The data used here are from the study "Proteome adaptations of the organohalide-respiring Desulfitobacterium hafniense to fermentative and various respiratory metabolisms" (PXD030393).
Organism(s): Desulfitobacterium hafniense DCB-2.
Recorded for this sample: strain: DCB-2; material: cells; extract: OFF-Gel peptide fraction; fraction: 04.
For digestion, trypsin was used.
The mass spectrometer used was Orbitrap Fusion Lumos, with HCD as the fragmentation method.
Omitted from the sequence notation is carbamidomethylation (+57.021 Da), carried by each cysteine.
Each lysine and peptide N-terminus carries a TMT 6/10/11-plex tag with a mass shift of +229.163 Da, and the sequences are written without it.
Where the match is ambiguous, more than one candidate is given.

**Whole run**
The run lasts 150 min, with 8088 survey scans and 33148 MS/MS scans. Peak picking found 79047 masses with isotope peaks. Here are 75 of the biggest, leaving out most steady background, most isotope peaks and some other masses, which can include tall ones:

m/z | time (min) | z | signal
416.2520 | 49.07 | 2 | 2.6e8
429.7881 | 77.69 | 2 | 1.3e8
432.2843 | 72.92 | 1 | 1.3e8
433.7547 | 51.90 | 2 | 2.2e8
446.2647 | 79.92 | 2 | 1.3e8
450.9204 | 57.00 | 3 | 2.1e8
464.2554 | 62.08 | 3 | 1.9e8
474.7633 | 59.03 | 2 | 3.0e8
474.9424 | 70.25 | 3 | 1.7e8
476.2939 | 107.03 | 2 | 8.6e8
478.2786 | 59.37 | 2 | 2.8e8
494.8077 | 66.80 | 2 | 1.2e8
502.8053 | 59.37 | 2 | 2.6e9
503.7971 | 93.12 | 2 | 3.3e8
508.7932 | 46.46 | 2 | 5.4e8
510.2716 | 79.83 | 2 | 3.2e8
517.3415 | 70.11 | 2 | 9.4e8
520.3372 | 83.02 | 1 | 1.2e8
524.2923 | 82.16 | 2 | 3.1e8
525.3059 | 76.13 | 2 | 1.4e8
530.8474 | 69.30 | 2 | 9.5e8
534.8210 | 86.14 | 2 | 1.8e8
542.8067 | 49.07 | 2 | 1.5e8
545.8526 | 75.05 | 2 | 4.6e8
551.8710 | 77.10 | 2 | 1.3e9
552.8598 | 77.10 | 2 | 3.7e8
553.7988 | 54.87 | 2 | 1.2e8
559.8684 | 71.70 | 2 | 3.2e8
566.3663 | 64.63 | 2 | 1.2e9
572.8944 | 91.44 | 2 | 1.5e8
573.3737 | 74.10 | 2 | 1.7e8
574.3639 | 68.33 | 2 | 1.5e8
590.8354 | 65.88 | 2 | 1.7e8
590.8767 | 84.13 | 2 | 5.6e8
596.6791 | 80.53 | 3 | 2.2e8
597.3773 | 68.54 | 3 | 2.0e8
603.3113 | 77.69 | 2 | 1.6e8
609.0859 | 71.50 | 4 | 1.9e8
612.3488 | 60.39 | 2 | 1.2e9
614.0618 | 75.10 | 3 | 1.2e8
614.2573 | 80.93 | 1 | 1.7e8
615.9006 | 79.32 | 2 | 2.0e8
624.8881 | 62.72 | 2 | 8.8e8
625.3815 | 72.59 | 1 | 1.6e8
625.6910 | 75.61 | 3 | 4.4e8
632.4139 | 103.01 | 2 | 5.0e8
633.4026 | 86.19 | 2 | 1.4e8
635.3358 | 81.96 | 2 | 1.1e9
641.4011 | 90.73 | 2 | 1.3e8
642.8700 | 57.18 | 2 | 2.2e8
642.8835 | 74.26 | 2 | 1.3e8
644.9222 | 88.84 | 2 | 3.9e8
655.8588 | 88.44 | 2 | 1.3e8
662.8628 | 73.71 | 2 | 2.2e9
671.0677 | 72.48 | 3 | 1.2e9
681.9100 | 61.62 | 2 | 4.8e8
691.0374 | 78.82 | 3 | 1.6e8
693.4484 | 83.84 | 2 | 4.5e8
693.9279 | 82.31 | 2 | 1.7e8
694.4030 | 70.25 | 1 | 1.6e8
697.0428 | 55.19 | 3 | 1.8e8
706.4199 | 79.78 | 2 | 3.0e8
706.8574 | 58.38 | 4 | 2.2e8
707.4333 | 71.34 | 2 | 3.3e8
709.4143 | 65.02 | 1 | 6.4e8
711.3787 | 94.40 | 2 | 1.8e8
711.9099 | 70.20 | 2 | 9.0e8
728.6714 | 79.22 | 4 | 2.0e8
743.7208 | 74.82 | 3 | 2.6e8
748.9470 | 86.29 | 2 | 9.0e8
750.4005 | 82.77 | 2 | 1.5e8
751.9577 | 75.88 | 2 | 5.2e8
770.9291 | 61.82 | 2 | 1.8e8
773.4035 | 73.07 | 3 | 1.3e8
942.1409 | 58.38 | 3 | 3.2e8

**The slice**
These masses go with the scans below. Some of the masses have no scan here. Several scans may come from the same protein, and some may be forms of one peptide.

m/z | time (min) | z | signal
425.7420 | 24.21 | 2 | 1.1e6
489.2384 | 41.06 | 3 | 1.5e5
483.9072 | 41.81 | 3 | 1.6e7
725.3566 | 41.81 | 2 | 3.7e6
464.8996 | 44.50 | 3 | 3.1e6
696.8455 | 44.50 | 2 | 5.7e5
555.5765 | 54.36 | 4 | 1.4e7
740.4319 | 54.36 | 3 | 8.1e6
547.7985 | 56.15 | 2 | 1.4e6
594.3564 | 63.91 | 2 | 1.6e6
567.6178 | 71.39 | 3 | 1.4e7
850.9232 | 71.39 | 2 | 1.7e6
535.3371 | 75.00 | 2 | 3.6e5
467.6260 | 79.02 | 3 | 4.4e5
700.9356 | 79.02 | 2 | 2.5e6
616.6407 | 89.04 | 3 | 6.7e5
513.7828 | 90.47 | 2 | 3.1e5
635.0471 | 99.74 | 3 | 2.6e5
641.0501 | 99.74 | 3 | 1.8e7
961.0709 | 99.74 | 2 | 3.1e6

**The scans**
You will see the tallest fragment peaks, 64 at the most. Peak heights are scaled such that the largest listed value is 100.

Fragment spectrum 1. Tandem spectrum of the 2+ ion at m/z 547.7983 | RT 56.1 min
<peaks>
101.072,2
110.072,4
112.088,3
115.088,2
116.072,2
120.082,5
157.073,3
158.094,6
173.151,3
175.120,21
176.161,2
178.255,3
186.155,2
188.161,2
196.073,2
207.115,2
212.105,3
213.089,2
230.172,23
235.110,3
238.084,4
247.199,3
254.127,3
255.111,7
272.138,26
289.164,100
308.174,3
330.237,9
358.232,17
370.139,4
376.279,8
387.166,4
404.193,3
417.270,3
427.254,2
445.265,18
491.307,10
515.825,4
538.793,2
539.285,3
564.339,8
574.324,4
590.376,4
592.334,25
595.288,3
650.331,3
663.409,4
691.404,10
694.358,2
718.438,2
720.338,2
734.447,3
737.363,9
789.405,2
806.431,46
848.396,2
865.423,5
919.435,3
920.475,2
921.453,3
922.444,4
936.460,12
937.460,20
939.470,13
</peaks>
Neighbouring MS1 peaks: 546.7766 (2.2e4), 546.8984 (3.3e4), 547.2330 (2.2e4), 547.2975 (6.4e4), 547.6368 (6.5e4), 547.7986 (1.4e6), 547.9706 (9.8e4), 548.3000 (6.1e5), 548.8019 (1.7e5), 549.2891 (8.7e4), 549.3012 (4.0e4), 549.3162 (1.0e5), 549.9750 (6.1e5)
Assignments:
mz,ion
289.164,y2
806.431,b5
272.138,y2-NH3
592.334,b3
230.172,cleaved tag
175.120,y1
445.265,b2
358.232,b1
691.404,b4
737.363,y6
330.237,a1
564.339,a3
158.094,y1-NH3
120.082,immonium F
574.324,b3-H2O
387.166,y3-NH3
663.409,a4
539.285,parent-NH3^2+
112.088,immonium R-NH3
417.270,a2
235.110,internal SF
404.193,y3
650.331,y5
427.254,b2-H2O
920.475,b6
207.115,internal SF-CO
789.405,b5-NH3
538.793,parent-H2O^2+
101.072,immonium Q
720.338,y6-NH3
Sequence: QSFVDNR [99%]

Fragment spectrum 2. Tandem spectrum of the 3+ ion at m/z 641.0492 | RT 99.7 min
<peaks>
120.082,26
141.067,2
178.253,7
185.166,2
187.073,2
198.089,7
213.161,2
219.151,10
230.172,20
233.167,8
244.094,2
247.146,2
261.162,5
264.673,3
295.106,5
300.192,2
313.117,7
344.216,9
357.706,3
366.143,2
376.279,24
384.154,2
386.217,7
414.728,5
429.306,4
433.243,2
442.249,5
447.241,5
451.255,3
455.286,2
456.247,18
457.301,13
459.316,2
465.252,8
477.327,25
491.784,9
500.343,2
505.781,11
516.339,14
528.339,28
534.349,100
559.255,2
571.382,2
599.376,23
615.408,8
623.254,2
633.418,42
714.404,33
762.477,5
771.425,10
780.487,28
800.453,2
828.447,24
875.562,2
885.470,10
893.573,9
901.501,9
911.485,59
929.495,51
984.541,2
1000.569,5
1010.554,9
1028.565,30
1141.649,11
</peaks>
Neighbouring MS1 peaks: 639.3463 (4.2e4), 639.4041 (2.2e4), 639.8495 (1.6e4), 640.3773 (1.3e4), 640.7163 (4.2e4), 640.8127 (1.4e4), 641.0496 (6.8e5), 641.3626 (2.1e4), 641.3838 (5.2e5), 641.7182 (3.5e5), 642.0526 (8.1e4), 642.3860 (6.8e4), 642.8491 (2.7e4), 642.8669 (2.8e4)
Assignments:
mz,ion
534.349,y3
911.485,b8-H2O
929.495,b8
633.418,y4
714.404,b5
1028.565,b9
528.339,b3
780.487,y5
120.082,immonium F
477.327,y2
828.447,b7
376.279,y1
599.376,b4
230.172,cleaved tag
516.339,y3-H2O
457.301,b2
1141.649,b10
771.425,b6
219.151,internal FV-CO
1010.554,b9-H2O
901.501,a8
344.216,b1
893.573,y6
233.167,internal LF-CO
615.408,y4-H2O
762.477,y5-H2O
1000.569,a9
261.162,internal LF
429.306,a2
244.094,internal ADG
459.316,y2-H2O
800.453,a7
500.343,a3
875.562,y6-H2O
247.146,internal FV
185.166,internal VL-CO
187.073,internal AD
213.161,internal VL
571.382,a4
Sequence: NLAADGGTVLFVGTK [99%]

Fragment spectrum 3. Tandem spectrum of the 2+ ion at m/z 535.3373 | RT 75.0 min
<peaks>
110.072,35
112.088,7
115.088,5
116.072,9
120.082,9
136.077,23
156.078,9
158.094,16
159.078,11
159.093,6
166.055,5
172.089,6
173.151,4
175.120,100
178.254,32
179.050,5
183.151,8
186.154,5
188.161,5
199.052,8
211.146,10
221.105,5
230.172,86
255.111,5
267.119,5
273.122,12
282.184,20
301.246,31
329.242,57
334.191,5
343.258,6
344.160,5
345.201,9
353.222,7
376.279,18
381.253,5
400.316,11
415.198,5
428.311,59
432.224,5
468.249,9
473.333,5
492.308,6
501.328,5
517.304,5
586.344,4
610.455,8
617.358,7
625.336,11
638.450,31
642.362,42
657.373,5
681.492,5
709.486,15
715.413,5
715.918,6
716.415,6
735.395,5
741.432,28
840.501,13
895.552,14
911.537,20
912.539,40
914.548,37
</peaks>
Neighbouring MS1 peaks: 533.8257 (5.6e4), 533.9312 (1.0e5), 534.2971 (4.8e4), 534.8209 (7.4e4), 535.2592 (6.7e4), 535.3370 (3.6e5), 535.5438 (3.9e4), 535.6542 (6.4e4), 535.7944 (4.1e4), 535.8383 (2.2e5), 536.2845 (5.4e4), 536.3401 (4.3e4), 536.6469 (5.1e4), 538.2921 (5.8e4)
Assignments:
mz,ion
175.120,y1
230.172,cleaved tag
428.311,b2
329.242,b1
642.362,y6
638.450,b4
301.246,a1
741.432,y7
282.184,internal PLA
158.094,y1-NH3
709.486,b5
895.552,b7
273.122,y2-NH3
625.336,y6-NH3
400.316,a2
211.146,internal PL
468.249,internal PLAAD
183.151,internal PL-CO
610.455,a4
353.222,internal PLAA
112.088,immonium R-NH3
344.160,y3-NH3
681.492,a5
415.198,y4-NH3
381.253,internal VPLA
432.224,y4
Sequence: VVPLAADR [99%]

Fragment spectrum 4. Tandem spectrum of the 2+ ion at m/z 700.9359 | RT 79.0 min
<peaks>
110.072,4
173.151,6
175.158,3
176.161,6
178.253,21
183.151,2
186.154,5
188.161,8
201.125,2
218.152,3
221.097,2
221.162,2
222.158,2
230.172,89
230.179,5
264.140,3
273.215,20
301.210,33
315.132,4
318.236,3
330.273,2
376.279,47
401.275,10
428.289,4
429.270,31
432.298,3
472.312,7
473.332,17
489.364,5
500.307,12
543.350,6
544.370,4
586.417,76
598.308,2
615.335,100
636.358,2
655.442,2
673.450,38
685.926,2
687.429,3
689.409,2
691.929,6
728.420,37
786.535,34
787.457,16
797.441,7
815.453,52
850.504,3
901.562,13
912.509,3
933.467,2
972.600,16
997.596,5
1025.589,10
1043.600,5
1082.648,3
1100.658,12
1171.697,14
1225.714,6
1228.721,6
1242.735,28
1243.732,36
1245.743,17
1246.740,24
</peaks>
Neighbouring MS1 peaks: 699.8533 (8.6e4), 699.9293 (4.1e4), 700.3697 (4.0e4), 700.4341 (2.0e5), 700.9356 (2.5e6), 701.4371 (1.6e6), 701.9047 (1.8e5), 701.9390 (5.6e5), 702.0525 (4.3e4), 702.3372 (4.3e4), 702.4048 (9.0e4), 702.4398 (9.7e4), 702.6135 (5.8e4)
Assignments:
mz,ion
615.335,b4
230.172,cleaved tag
586.417,y3
815.453,b6
376.279,y1
673.450,y4
728.420,b5
786.535,y5
301.210,b1
429.270,b2
273.215,a1
787.457,a6
972.600,y7
901.562,y6
1100.658,y8
500.307,b3
1025.589,b8
401.275,a2
797.441,b6-H2O
472.312,a3
691.929,parent-H2O^2+
997.596,a8
489.364,y2
315.132,internal QAD
1082.648,y8-H2O
912.509,b7
598.308,b4-NH3
655.442,y4-H2O
201.125,internal LS
Sequence: AQADLSPLK [99%]

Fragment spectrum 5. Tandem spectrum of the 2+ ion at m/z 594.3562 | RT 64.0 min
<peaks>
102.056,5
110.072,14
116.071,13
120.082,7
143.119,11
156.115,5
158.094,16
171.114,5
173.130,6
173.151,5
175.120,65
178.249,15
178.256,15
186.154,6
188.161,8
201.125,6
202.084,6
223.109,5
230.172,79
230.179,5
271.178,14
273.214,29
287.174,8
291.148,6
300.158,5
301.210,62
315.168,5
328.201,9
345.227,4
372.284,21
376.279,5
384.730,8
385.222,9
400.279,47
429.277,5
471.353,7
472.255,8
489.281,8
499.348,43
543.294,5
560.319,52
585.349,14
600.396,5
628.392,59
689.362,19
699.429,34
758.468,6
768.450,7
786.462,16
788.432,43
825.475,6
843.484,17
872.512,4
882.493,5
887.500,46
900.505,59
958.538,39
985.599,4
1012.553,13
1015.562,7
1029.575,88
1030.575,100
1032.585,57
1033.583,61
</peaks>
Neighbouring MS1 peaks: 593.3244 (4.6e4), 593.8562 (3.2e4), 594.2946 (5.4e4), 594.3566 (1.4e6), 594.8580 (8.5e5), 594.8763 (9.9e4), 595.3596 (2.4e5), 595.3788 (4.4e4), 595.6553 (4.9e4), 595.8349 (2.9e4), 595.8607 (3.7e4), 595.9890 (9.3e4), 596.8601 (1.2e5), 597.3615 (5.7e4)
Assignments:
mz,ion
230.172,cleaved tag
175.120,y1
301.210,b1
900.505,b8
628.392,b4
560.319,y6
400.279,b2
887.500,y9
788.432,y8
499.348,b3
699.429,b5
273.214,a1
372.284,a2
689.362,y7
843.484,b7
158.094,y1-NH3
786.462,b6
585.349,parent-H2O^2+
271.178,y2-NH3
143.119,internal GI-CO
328.201,y3-NH3
385.222,y4-NH3
472.255,y5-NH3
489.281,y5
768.450,b6-H2O
471.353,a3
202.084,internal SGG
758.468,a6
825.475,b7-H2O
600.396,a4
102.056,immonium E
300.158,internal VEA
171.114,internal GI
543.294,y6-NH3
882.493,b8-H2O
315.168,internal SGGI
345.227,y3
872.512,a8
Sequence: AVVEASGGIR [99%]

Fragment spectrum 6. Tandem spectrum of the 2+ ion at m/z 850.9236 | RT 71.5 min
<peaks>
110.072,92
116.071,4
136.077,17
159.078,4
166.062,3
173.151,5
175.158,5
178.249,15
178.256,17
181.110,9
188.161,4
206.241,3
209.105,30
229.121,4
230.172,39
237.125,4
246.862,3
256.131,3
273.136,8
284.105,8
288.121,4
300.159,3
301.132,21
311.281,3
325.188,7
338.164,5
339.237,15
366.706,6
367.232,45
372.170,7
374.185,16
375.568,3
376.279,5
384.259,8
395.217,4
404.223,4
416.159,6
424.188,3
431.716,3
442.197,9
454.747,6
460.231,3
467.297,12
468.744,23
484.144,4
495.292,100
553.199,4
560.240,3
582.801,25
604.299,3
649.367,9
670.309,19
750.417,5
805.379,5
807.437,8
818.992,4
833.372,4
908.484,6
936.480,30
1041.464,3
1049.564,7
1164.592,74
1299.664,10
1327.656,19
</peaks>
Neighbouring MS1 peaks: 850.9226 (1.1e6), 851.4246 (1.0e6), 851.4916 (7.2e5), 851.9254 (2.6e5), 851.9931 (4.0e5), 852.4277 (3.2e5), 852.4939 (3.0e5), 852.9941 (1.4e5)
Assignments:
mz,ion
495.292,b2
110.072,immonium H
1164.592,b9
367.232,b1
230.172,cleaved tag
936.480,b7
209.105,internal HA
582.801,b9^2+
468.744,b7^2+
301.132,internal YH
1327.656,b10
136.077,immonium Y
374.185,y3
339.237,a1
467.297,a2
1299.664,a10
181.110,internal HA-CO
442.197,internal PGTGE
649.367,b4
273.136,internal YH-CO
807.437,b6
1049.564,b8
372.170,internal YHA
416.159,internal DYH
908.484,a7
750.417,b5
288.121,internal TGE
229.121,internal ID
404.223,b6^2+
159.078,internal GT
395.217,b6-H2O^2+
237.125,y2
256.131,internal PGT
300.159,internal GEI
460.231,b7-NH3^2+
Sequence: HQPGTGEIDYHAF [99%]

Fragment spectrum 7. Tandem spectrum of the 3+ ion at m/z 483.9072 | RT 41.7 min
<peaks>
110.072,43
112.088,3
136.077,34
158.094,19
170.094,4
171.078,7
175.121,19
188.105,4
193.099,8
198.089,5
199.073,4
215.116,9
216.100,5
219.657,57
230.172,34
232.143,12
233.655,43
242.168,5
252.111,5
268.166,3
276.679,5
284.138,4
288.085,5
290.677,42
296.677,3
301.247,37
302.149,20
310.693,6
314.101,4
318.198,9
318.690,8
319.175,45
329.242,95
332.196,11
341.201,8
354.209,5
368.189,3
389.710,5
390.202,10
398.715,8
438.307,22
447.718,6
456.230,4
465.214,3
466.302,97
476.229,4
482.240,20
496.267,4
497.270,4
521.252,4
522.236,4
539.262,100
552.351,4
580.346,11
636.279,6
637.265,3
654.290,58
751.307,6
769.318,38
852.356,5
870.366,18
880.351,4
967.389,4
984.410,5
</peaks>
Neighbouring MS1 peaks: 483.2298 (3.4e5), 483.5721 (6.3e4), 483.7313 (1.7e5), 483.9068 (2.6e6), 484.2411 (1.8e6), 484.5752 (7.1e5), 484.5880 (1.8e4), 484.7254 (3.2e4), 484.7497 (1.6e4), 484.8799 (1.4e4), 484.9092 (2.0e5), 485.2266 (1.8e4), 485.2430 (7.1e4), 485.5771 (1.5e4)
Assignments:
mz,ion
539.262,y5
466.302,b2
329.242,b1
654.290,y6
319.175,y3
233.655,b2^2+
110.072,immonium H
290.677,b3^2+
769.318,y7
301.247,a1
136.077,immonium Y
230.172,cleaved tag
438.307,a2
302.149,y3-NH3
482.240,y4
175.121,y1
158.094,y1-NH3
870.366,y8
232.143,y2
580.346,b3
332.196,b4-H2O^2+
390.202,b5-NH3^2+
215.116,y2-NH3
341.201,b4^2+
398.715,b5^2+
636.279,y6-H2O
751.307,y7-H2O
447.718,b6-NH3^2+
198.089,internal NT-H2O
389.710,b5-H2O^2+
984.410,y9
288.085,internal DDG
852.356,y8-H2O
252.111,internal HN
216.100,internal NT
967.389,y9-NH3
522.236,y5-NH3
476.229,b7-NH3^2+
188.105,internal NT-CO
521.252,y5-H2O
552.351,a3
456.230,b6^2+
112.088,immonium R-NH3
465.214,y4-NH3
637.265,y6-NH3
Sequence: VHNTDDGYSGR [99%]

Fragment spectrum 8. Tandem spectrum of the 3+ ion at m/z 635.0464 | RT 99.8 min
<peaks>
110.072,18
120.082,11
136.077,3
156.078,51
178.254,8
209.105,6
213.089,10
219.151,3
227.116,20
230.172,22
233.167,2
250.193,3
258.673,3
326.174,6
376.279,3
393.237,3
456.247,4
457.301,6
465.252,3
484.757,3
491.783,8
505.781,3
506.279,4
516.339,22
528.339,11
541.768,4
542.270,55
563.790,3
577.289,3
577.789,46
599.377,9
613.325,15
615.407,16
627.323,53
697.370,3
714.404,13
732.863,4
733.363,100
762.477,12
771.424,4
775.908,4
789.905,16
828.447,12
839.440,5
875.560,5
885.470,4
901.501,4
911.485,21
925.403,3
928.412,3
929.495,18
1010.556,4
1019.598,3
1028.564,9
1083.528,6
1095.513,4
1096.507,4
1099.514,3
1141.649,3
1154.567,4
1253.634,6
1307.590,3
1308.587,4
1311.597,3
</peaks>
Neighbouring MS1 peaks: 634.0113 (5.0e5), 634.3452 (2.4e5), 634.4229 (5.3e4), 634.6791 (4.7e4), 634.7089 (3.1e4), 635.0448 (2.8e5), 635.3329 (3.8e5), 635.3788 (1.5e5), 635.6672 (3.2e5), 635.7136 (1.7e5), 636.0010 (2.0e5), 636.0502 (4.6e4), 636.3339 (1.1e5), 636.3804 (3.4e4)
Relative to scan 2, the neutral mass is about 18.01 Da lighter. Recurring here: that scan's b4, b5, b6, b7, b8, b9, b10 and y1. Shifted by that mass: that scan's y3 to 516.339, y4 to 615.407, y5 to 762.477, y6 to 875.560.
Assignments:
mz,ion
516.339,y3
230.172,cleaved tag
911.485,b8-H2O
929.495,b8
615.407,y4
714.404,b5
762.477,y5
828.447,b7
528.339,b3
120.082,immonium F
599.377,b4
1028.564,b9
457.301,b2
875.560,y6
901.501,a8
1010.556,b9-H2O
771.424,b6
1141.649,b10
376.279,y1
258.673,y3^2+
697.370,b5-NH3
Sequence: NLAADGGTVLFVGT(-18.01)K [90%]

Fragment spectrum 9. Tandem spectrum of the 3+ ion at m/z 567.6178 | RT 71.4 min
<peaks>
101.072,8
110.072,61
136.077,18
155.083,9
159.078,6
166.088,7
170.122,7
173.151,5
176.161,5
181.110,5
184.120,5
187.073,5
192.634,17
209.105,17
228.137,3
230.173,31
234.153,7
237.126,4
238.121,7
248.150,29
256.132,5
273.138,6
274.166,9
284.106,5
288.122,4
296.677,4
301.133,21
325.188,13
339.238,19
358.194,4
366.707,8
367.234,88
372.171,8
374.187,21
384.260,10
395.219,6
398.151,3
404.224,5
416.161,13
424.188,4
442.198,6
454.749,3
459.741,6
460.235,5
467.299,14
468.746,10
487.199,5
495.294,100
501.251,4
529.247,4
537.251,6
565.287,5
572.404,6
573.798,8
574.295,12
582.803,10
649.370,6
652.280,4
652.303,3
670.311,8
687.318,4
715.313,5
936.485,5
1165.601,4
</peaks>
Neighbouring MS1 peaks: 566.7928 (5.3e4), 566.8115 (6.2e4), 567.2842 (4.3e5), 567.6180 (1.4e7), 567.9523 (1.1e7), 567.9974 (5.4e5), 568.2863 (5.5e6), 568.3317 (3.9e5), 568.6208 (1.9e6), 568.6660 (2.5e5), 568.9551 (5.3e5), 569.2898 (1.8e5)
The same neutral mass as scan 6, in a different charge state and at about the same time. Recurring here: scan 6's b2, b4, b6^2+, b7, b7^2+, b9^2+, y2 and y3.
Assignments:
mz,ion
495.294,b2
367.234,b1
110.072,immonium H
230.173,cleaved tag
248.150,b2^2+
301.133,internal YH
374.187,y3
339.238,a1
136.077,immonium Y
209.105,internal HA
467.299,a2
325.188,b4^2+
416.161,internal DYH
574.295,b9-NH3^2+
468.746,b7^2+
582.803,b9^2+
155.083,internal PG
573.798,b9-H2O^2+
372.171,internal YHA
101.072,immonium Q
366.707,b5-H2O^2+
238.121,internal PGT-H2O
166.088,y1
273.138,internal YH-CO
649.370,b4
159.078,internal GT
537.251,y4
442.198,internal PGTGE
459.741,b7-H2O^2+
395.219,b6-H2O^2+
487.199,internal DYHA
184.120,b1^2+
460.235,b7-NH3^2+
181.110,internal HA-CO
187.073,internal GE
256.132,internal PGT
936.485,b7
404.224,b6^2+
296.677,b3^2+
652.280,y5
237.126,y2
288.122,internal TGE
529.247,internal IDYH
Sequence: HQPGTGEIDYHAF [99%]

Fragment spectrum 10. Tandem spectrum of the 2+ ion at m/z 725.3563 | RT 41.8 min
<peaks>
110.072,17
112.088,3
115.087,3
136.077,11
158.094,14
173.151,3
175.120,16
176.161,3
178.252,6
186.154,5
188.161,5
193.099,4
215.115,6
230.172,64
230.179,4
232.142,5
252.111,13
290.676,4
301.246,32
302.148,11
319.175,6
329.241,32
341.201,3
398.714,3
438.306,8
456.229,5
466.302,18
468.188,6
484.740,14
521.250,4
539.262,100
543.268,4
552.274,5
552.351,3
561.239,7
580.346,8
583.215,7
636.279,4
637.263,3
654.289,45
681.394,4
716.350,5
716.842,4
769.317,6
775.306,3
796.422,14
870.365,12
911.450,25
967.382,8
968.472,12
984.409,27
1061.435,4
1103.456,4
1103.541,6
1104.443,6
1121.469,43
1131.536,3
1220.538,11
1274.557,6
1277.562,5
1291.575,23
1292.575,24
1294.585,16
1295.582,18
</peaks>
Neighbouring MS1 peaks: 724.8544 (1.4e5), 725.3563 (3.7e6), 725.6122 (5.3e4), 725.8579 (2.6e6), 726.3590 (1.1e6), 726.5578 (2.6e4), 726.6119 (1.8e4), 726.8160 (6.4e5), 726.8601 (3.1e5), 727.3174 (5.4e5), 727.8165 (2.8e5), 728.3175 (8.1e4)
Same neutral mass as scan 7, at another charge and at about the same time. Shared peaks include scan 7's y1, y2, y3, y5, y6, y7, y8 and y9.
Assignments:
mz,ion
539.262,y5
230.172,cleaved tag
654.289,y6
1121.469,y10
301.246,a1
329.241,b1
984.409,y9
911.450,b6
466.302,b2
110.072,immonium H
175.120,y1
796.422,b5
484.740,b7^2+
158.094,y1-NH3
252.111,internal HN
870.365,y8
968.472,b7
302.148,y3-NH3
136.077,immonium Y
580.346,b3
967.382,y9-NH3
438.306,a2
561.239,y10^2+
769.317,y7
1103.541,a8
319.175,y3
215.115,y2-NH3
1104.443,y10-NH3
468.188,internal HNTD
232.142,y2
716.350,parent-H2O^2+
456.229,b6^2+
716.842,parent-NH3^2+
681.394,b4
636.279,y6-H2O
1103.456,y10-H2O
521.250,y5-H2O
398.714,b5^2+
1131.536,b8
112.088,immonium R-NH3
637.263,y6-NH3
552.351,a3
Sequence: VHNTDDGYSGR [99%]

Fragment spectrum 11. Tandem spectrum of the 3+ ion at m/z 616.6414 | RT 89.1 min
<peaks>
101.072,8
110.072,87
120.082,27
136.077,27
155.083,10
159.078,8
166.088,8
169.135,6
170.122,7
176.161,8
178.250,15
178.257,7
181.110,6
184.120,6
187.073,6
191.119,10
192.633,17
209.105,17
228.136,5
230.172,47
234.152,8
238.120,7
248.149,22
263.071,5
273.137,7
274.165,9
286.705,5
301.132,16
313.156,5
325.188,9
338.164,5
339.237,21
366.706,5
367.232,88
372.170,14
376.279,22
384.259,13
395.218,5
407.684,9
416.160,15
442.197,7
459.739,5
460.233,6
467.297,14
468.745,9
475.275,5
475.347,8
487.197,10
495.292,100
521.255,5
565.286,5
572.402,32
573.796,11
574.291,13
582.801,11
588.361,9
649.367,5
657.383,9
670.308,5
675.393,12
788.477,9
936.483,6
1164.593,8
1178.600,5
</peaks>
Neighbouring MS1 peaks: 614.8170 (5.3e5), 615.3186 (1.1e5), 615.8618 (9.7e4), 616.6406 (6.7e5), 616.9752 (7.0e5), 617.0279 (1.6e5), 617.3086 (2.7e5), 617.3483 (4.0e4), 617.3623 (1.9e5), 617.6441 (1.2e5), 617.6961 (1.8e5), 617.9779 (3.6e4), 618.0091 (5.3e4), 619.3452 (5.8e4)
Against scan 6, the neutral mass is about 147.07 Da heavier. The peaks in common include scan 6's b1, b2, b4, b7, b7^2+, b9 and b9^2+. Moved by the same mass: scan 6's y3 to 521.255 (y4 here).
Assignments:
mz,ion
495.292,b2
367.232,b1
110.072,immonium H
230.172,cleaved tag
120.082,immonium F
136.077,immonium Y
248.149,b2^2+
339.237,a1
209.105,internal HA
301.132,internal YH
416.160,internal DYH
372.170,internal YHA
467.297,a2
574.291,b9-NH3^2+
582.801,b9^2+
573.796,b9-H2O^2+
155.083,internal PG
487.197,internal DYHA
325.188,b4^2+
468.745,b7^2+
101.072,immonium Q
159.078,internal GT
1164.593,b9
166.088,y1
273.137,internal YH-CO
442.197,internal PGTGE
184.120,b1^2+
187.073,internal GE
936.483,b7
460.233,b7-NH3^2+
181.110,internal HA-CO
366.706,b5-H2O^2+
313.156,y2
649.367,b4
521.255,y4
395.218,b6-H2O^2+
459.739,b7-H2O^2+
Sequence: HQPGTGEIDYHAFF [99%]

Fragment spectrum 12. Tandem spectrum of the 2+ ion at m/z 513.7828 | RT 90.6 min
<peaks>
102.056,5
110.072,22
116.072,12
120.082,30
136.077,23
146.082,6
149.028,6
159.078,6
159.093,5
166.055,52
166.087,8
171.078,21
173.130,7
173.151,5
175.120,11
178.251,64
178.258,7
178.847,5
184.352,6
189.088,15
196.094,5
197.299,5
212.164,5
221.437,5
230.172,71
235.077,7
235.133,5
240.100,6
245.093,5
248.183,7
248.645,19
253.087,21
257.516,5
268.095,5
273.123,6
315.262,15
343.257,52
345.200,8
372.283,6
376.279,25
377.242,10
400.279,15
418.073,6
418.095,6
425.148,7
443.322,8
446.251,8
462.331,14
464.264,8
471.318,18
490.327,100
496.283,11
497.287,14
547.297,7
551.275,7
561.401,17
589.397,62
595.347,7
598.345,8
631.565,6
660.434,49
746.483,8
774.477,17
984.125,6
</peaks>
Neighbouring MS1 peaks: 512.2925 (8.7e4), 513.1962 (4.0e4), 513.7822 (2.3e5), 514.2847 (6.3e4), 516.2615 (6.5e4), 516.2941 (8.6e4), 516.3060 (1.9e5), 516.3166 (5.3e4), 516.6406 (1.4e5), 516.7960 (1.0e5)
Assignments:
mz,ion
490.327,b2
230.172,cleaved tag
589.397,b3
166.055,y1
343.257,b1
660.434,b4
120.082,immonium F
253.087,y2
774.477,b5
561.401,a3
315.262,a1
189.088,y2-CH4SO
462.331,a2
746.483,a5
235.077,y2-H2O
273.123,internal ANS
102.056,y1-CH4SO
Sequence: LFVANSM(+15.99) [99%]

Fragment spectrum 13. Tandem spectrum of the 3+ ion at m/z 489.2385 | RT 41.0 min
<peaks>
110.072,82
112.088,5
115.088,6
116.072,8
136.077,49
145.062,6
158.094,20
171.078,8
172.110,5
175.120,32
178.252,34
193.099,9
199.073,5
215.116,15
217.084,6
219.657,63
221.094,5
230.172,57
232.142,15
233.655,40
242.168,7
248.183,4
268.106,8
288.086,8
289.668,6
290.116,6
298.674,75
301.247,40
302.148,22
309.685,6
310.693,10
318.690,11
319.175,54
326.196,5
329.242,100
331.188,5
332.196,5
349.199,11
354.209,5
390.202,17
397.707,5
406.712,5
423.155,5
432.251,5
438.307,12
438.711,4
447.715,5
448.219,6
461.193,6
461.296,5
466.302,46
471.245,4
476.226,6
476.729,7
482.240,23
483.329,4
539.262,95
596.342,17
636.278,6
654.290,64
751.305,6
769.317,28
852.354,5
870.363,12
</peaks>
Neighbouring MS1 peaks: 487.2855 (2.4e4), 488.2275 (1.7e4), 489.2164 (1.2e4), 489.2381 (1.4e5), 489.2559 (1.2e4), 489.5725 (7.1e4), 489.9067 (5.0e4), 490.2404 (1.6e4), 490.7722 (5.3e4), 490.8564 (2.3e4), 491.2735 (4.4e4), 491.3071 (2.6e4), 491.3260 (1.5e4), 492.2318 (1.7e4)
Assignments: -
Sequence: unassigned

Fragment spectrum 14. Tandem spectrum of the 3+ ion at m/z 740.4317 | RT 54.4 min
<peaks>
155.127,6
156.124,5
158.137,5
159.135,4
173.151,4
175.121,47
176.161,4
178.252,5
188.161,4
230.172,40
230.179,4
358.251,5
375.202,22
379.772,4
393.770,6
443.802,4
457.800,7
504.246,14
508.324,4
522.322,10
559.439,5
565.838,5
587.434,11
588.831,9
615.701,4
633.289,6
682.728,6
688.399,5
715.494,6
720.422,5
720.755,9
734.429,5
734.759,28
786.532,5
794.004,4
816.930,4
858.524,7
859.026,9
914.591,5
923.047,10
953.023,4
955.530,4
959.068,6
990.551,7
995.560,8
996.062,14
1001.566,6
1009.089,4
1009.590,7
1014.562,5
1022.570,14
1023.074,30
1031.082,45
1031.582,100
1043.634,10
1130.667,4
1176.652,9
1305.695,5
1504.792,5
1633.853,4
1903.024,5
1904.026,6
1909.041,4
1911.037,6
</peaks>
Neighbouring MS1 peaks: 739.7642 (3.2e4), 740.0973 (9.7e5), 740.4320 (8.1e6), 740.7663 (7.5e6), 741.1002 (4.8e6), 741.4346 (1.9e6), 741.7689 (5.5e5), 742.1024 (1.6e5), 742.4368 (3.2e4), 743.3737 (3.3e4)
Assignments:
mz,ion
175.121,y1
230.172,cleaved tag
734.759,parent-NH3^3+
375.202,y3
504.246,y4
587.434,b1
1043.634,b5
923.047,b10^2+
522.322,b5^2+
1176.652,y8
588.831,y8^2+
859.026,b9^2+ 13C
457.800,b4^2+
858.524,b9^2+
990.551,y6
633.289,y5
393.770,b3^2+
715.494,b2
565.838,b6^2+
914.591,b4
358.251,b2^2+
734.429,parent-H2O^3+
559.439,a1
1305.695,y9
786.532,b3
1504.792,y11
816.930,y12^2+
1130.667,b6
794.004,b8^2+
Sequence: KQAQESVKEEAER [99%]

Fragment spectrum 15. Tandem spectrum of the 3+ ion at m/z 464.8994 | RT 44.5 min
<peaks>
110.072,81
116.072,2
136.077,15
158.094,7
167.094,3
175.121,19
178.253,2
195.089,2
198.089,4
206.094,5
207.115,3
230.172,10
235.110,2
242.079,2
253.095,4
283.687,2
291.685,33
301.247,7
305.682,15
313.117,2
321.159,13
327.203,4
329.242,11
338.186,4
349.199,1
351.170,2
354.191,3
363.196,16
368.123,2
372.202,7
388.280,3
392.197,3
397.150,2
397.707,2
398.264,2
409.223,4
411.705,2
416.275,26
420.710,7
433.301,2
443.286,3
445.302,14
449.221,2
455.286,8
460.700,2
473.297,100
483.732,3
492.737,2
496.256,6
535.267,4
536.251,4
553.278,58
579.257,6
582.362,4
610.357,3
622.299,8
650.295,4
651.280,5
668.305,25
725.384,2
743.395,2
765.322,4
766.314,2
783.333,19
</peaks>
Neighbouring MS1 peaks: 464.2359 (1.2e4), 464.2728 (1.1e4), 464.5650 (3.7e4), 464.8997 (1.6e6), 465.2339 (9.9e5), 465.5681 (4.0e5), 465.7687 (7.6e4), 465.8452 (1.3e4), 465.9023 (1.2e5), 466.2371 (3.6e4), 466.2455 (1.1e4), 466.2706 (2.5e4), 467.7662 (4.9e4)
Assignments:
mz,ion
473.297,b3
110.072,immonium H
553.278,y5
416.275,b2
668.305,y6
783.333,y7
175.121,y1
363.196,b5^2+
305.682,b4^2+
136.077,immonium Y
445.302,a3
321.159,y2-NH3
329.242,b1
230.172,cleaved tag
455.286,b3-H2O
158.094,y1-NH3
301.247,a1
420.710,b6^2+
496.256,y4
651.280,y6-NH3
536.251,y5-NH3
409.223,y3
765.322,y7-H2O
253.095,internal HD
650.295,y6-H2O
338.186,y2
535.267,y5-H2O
582.362,a4
483.732,b8-H2O^2+
207.115,internal AY-CO
392.197,y3-NH3
388.280,a2
354.191,b5-H2O^2+
167.094,internal GH-CO
610.357,b4
492.737,b8^2+
766.314,y7-NH3
411.705,b6-H2O^2+
195.089,internal GH
449.221,b7^2+
398.264,b2-H2O
397.150,internal SGHD
235.110,internal AY
368.123,internal HDN(+0.98)
460.700,y8^2+
725.384,b5
Sequence: VSGHDN(+0.98)GSAYR [99%]

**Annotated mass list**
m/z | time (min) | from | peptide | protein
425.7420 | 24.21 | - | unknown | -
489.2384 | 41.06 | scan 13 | unknown | -
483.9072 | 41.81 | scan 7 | VHNTDDGYSGR | menD
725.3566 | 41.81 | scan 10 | VHNTDDGYSGR | menD
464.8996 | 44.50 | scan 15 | VSGHDN(+0.98)GSAYR | Prokaryotic membrane lipoprotein lipid attachment site profile (B8G0U2)
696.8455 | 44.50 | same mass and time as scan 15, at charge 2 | VSGHDN(+0.98)GSAYR | Prokaryotic membrane lipoprotein lipid attachment site profile (B8G0U2)
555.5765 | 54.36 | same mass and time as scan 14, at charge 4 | KQAQESVKEEAER | rpsB
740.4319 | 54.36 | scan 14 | KQAQESVKEEAER | rpsB
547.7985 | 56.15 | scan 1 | QSFVDNR | Prokaryotic membrane lipoprotein lipid attachment site profile (B8G0U2)
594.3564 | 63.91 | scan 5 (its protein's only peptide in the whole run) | AVVEASGGIR | Probable nicotinate-nucleotide pyrophosphorylase [carboxylating] (B8FZE3) (rests on one peptide)
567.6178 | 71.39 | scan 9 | HQPGTGEIDYHAF | Hydroxypyruvate isomerase (B8G117)
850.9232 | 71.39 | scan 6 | HQPGTGEIDYHAF | Hydroxypyruvate isomerase (B8G117)
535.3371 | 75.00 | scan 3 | VVPLAADR | Serine-type D-Ala-D-Ala carboxypeptidase (B8FWF9)
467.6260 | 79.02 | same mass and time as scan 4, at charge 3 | AQADLSPLK | UDP-3-O-(3-hydroxymyristoyl)-like protein (B8FWK5)
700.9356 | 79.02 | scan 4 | AQADLSPLK | UDP-3-O-(3-hydroxymyristoyl)-like protein (B8FWK5)
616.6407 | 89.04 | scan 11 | HQPGTGEIDYHAFF | Hydroxypyruvate isomerase (B8G117)
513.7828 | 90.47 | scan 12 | LFVANSM(+15.99) | menD
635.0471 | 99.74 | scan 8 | NLAADGGTVLFVGT(-18.01)K | rpsB
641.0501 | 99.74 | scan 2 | NLAADGGTVLFVGTK | rpsB
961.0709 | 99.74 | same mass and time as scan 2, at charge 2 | NLAADGGTVLFVGTK | rpsB

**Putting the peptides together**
- Scans 1 and 15: 2 peptides of Prokaryotic membrane lipoprotein lipid attachment site profile (Dhaf_0293, B8G0U2). These scans cover residues 81-87 and 116-126 of its 153 residues.
- Scans 2, 8 and 14: 2 peptides of Small ribosomal subunit protein uS2 (rpsB, B8FRG5). These scans cover residues 59-86 of its 244 residues.
- Scans 6, 9 and 11: 2 peptides of Hydroxypyruvate isomerase (Dhaf_1174, B8G117). These scans cover residues 216-229 of its 262 residues.
- Scans 7, 10 and 12: 2 peptides of 2-succinyl-5-enolpyruvyl-6-hydroxy-3-cyclohexene-1-carboxylate synthase (menD, B8FTY8). These scans cover residues 332-342 and 382-388 of its 550 residues.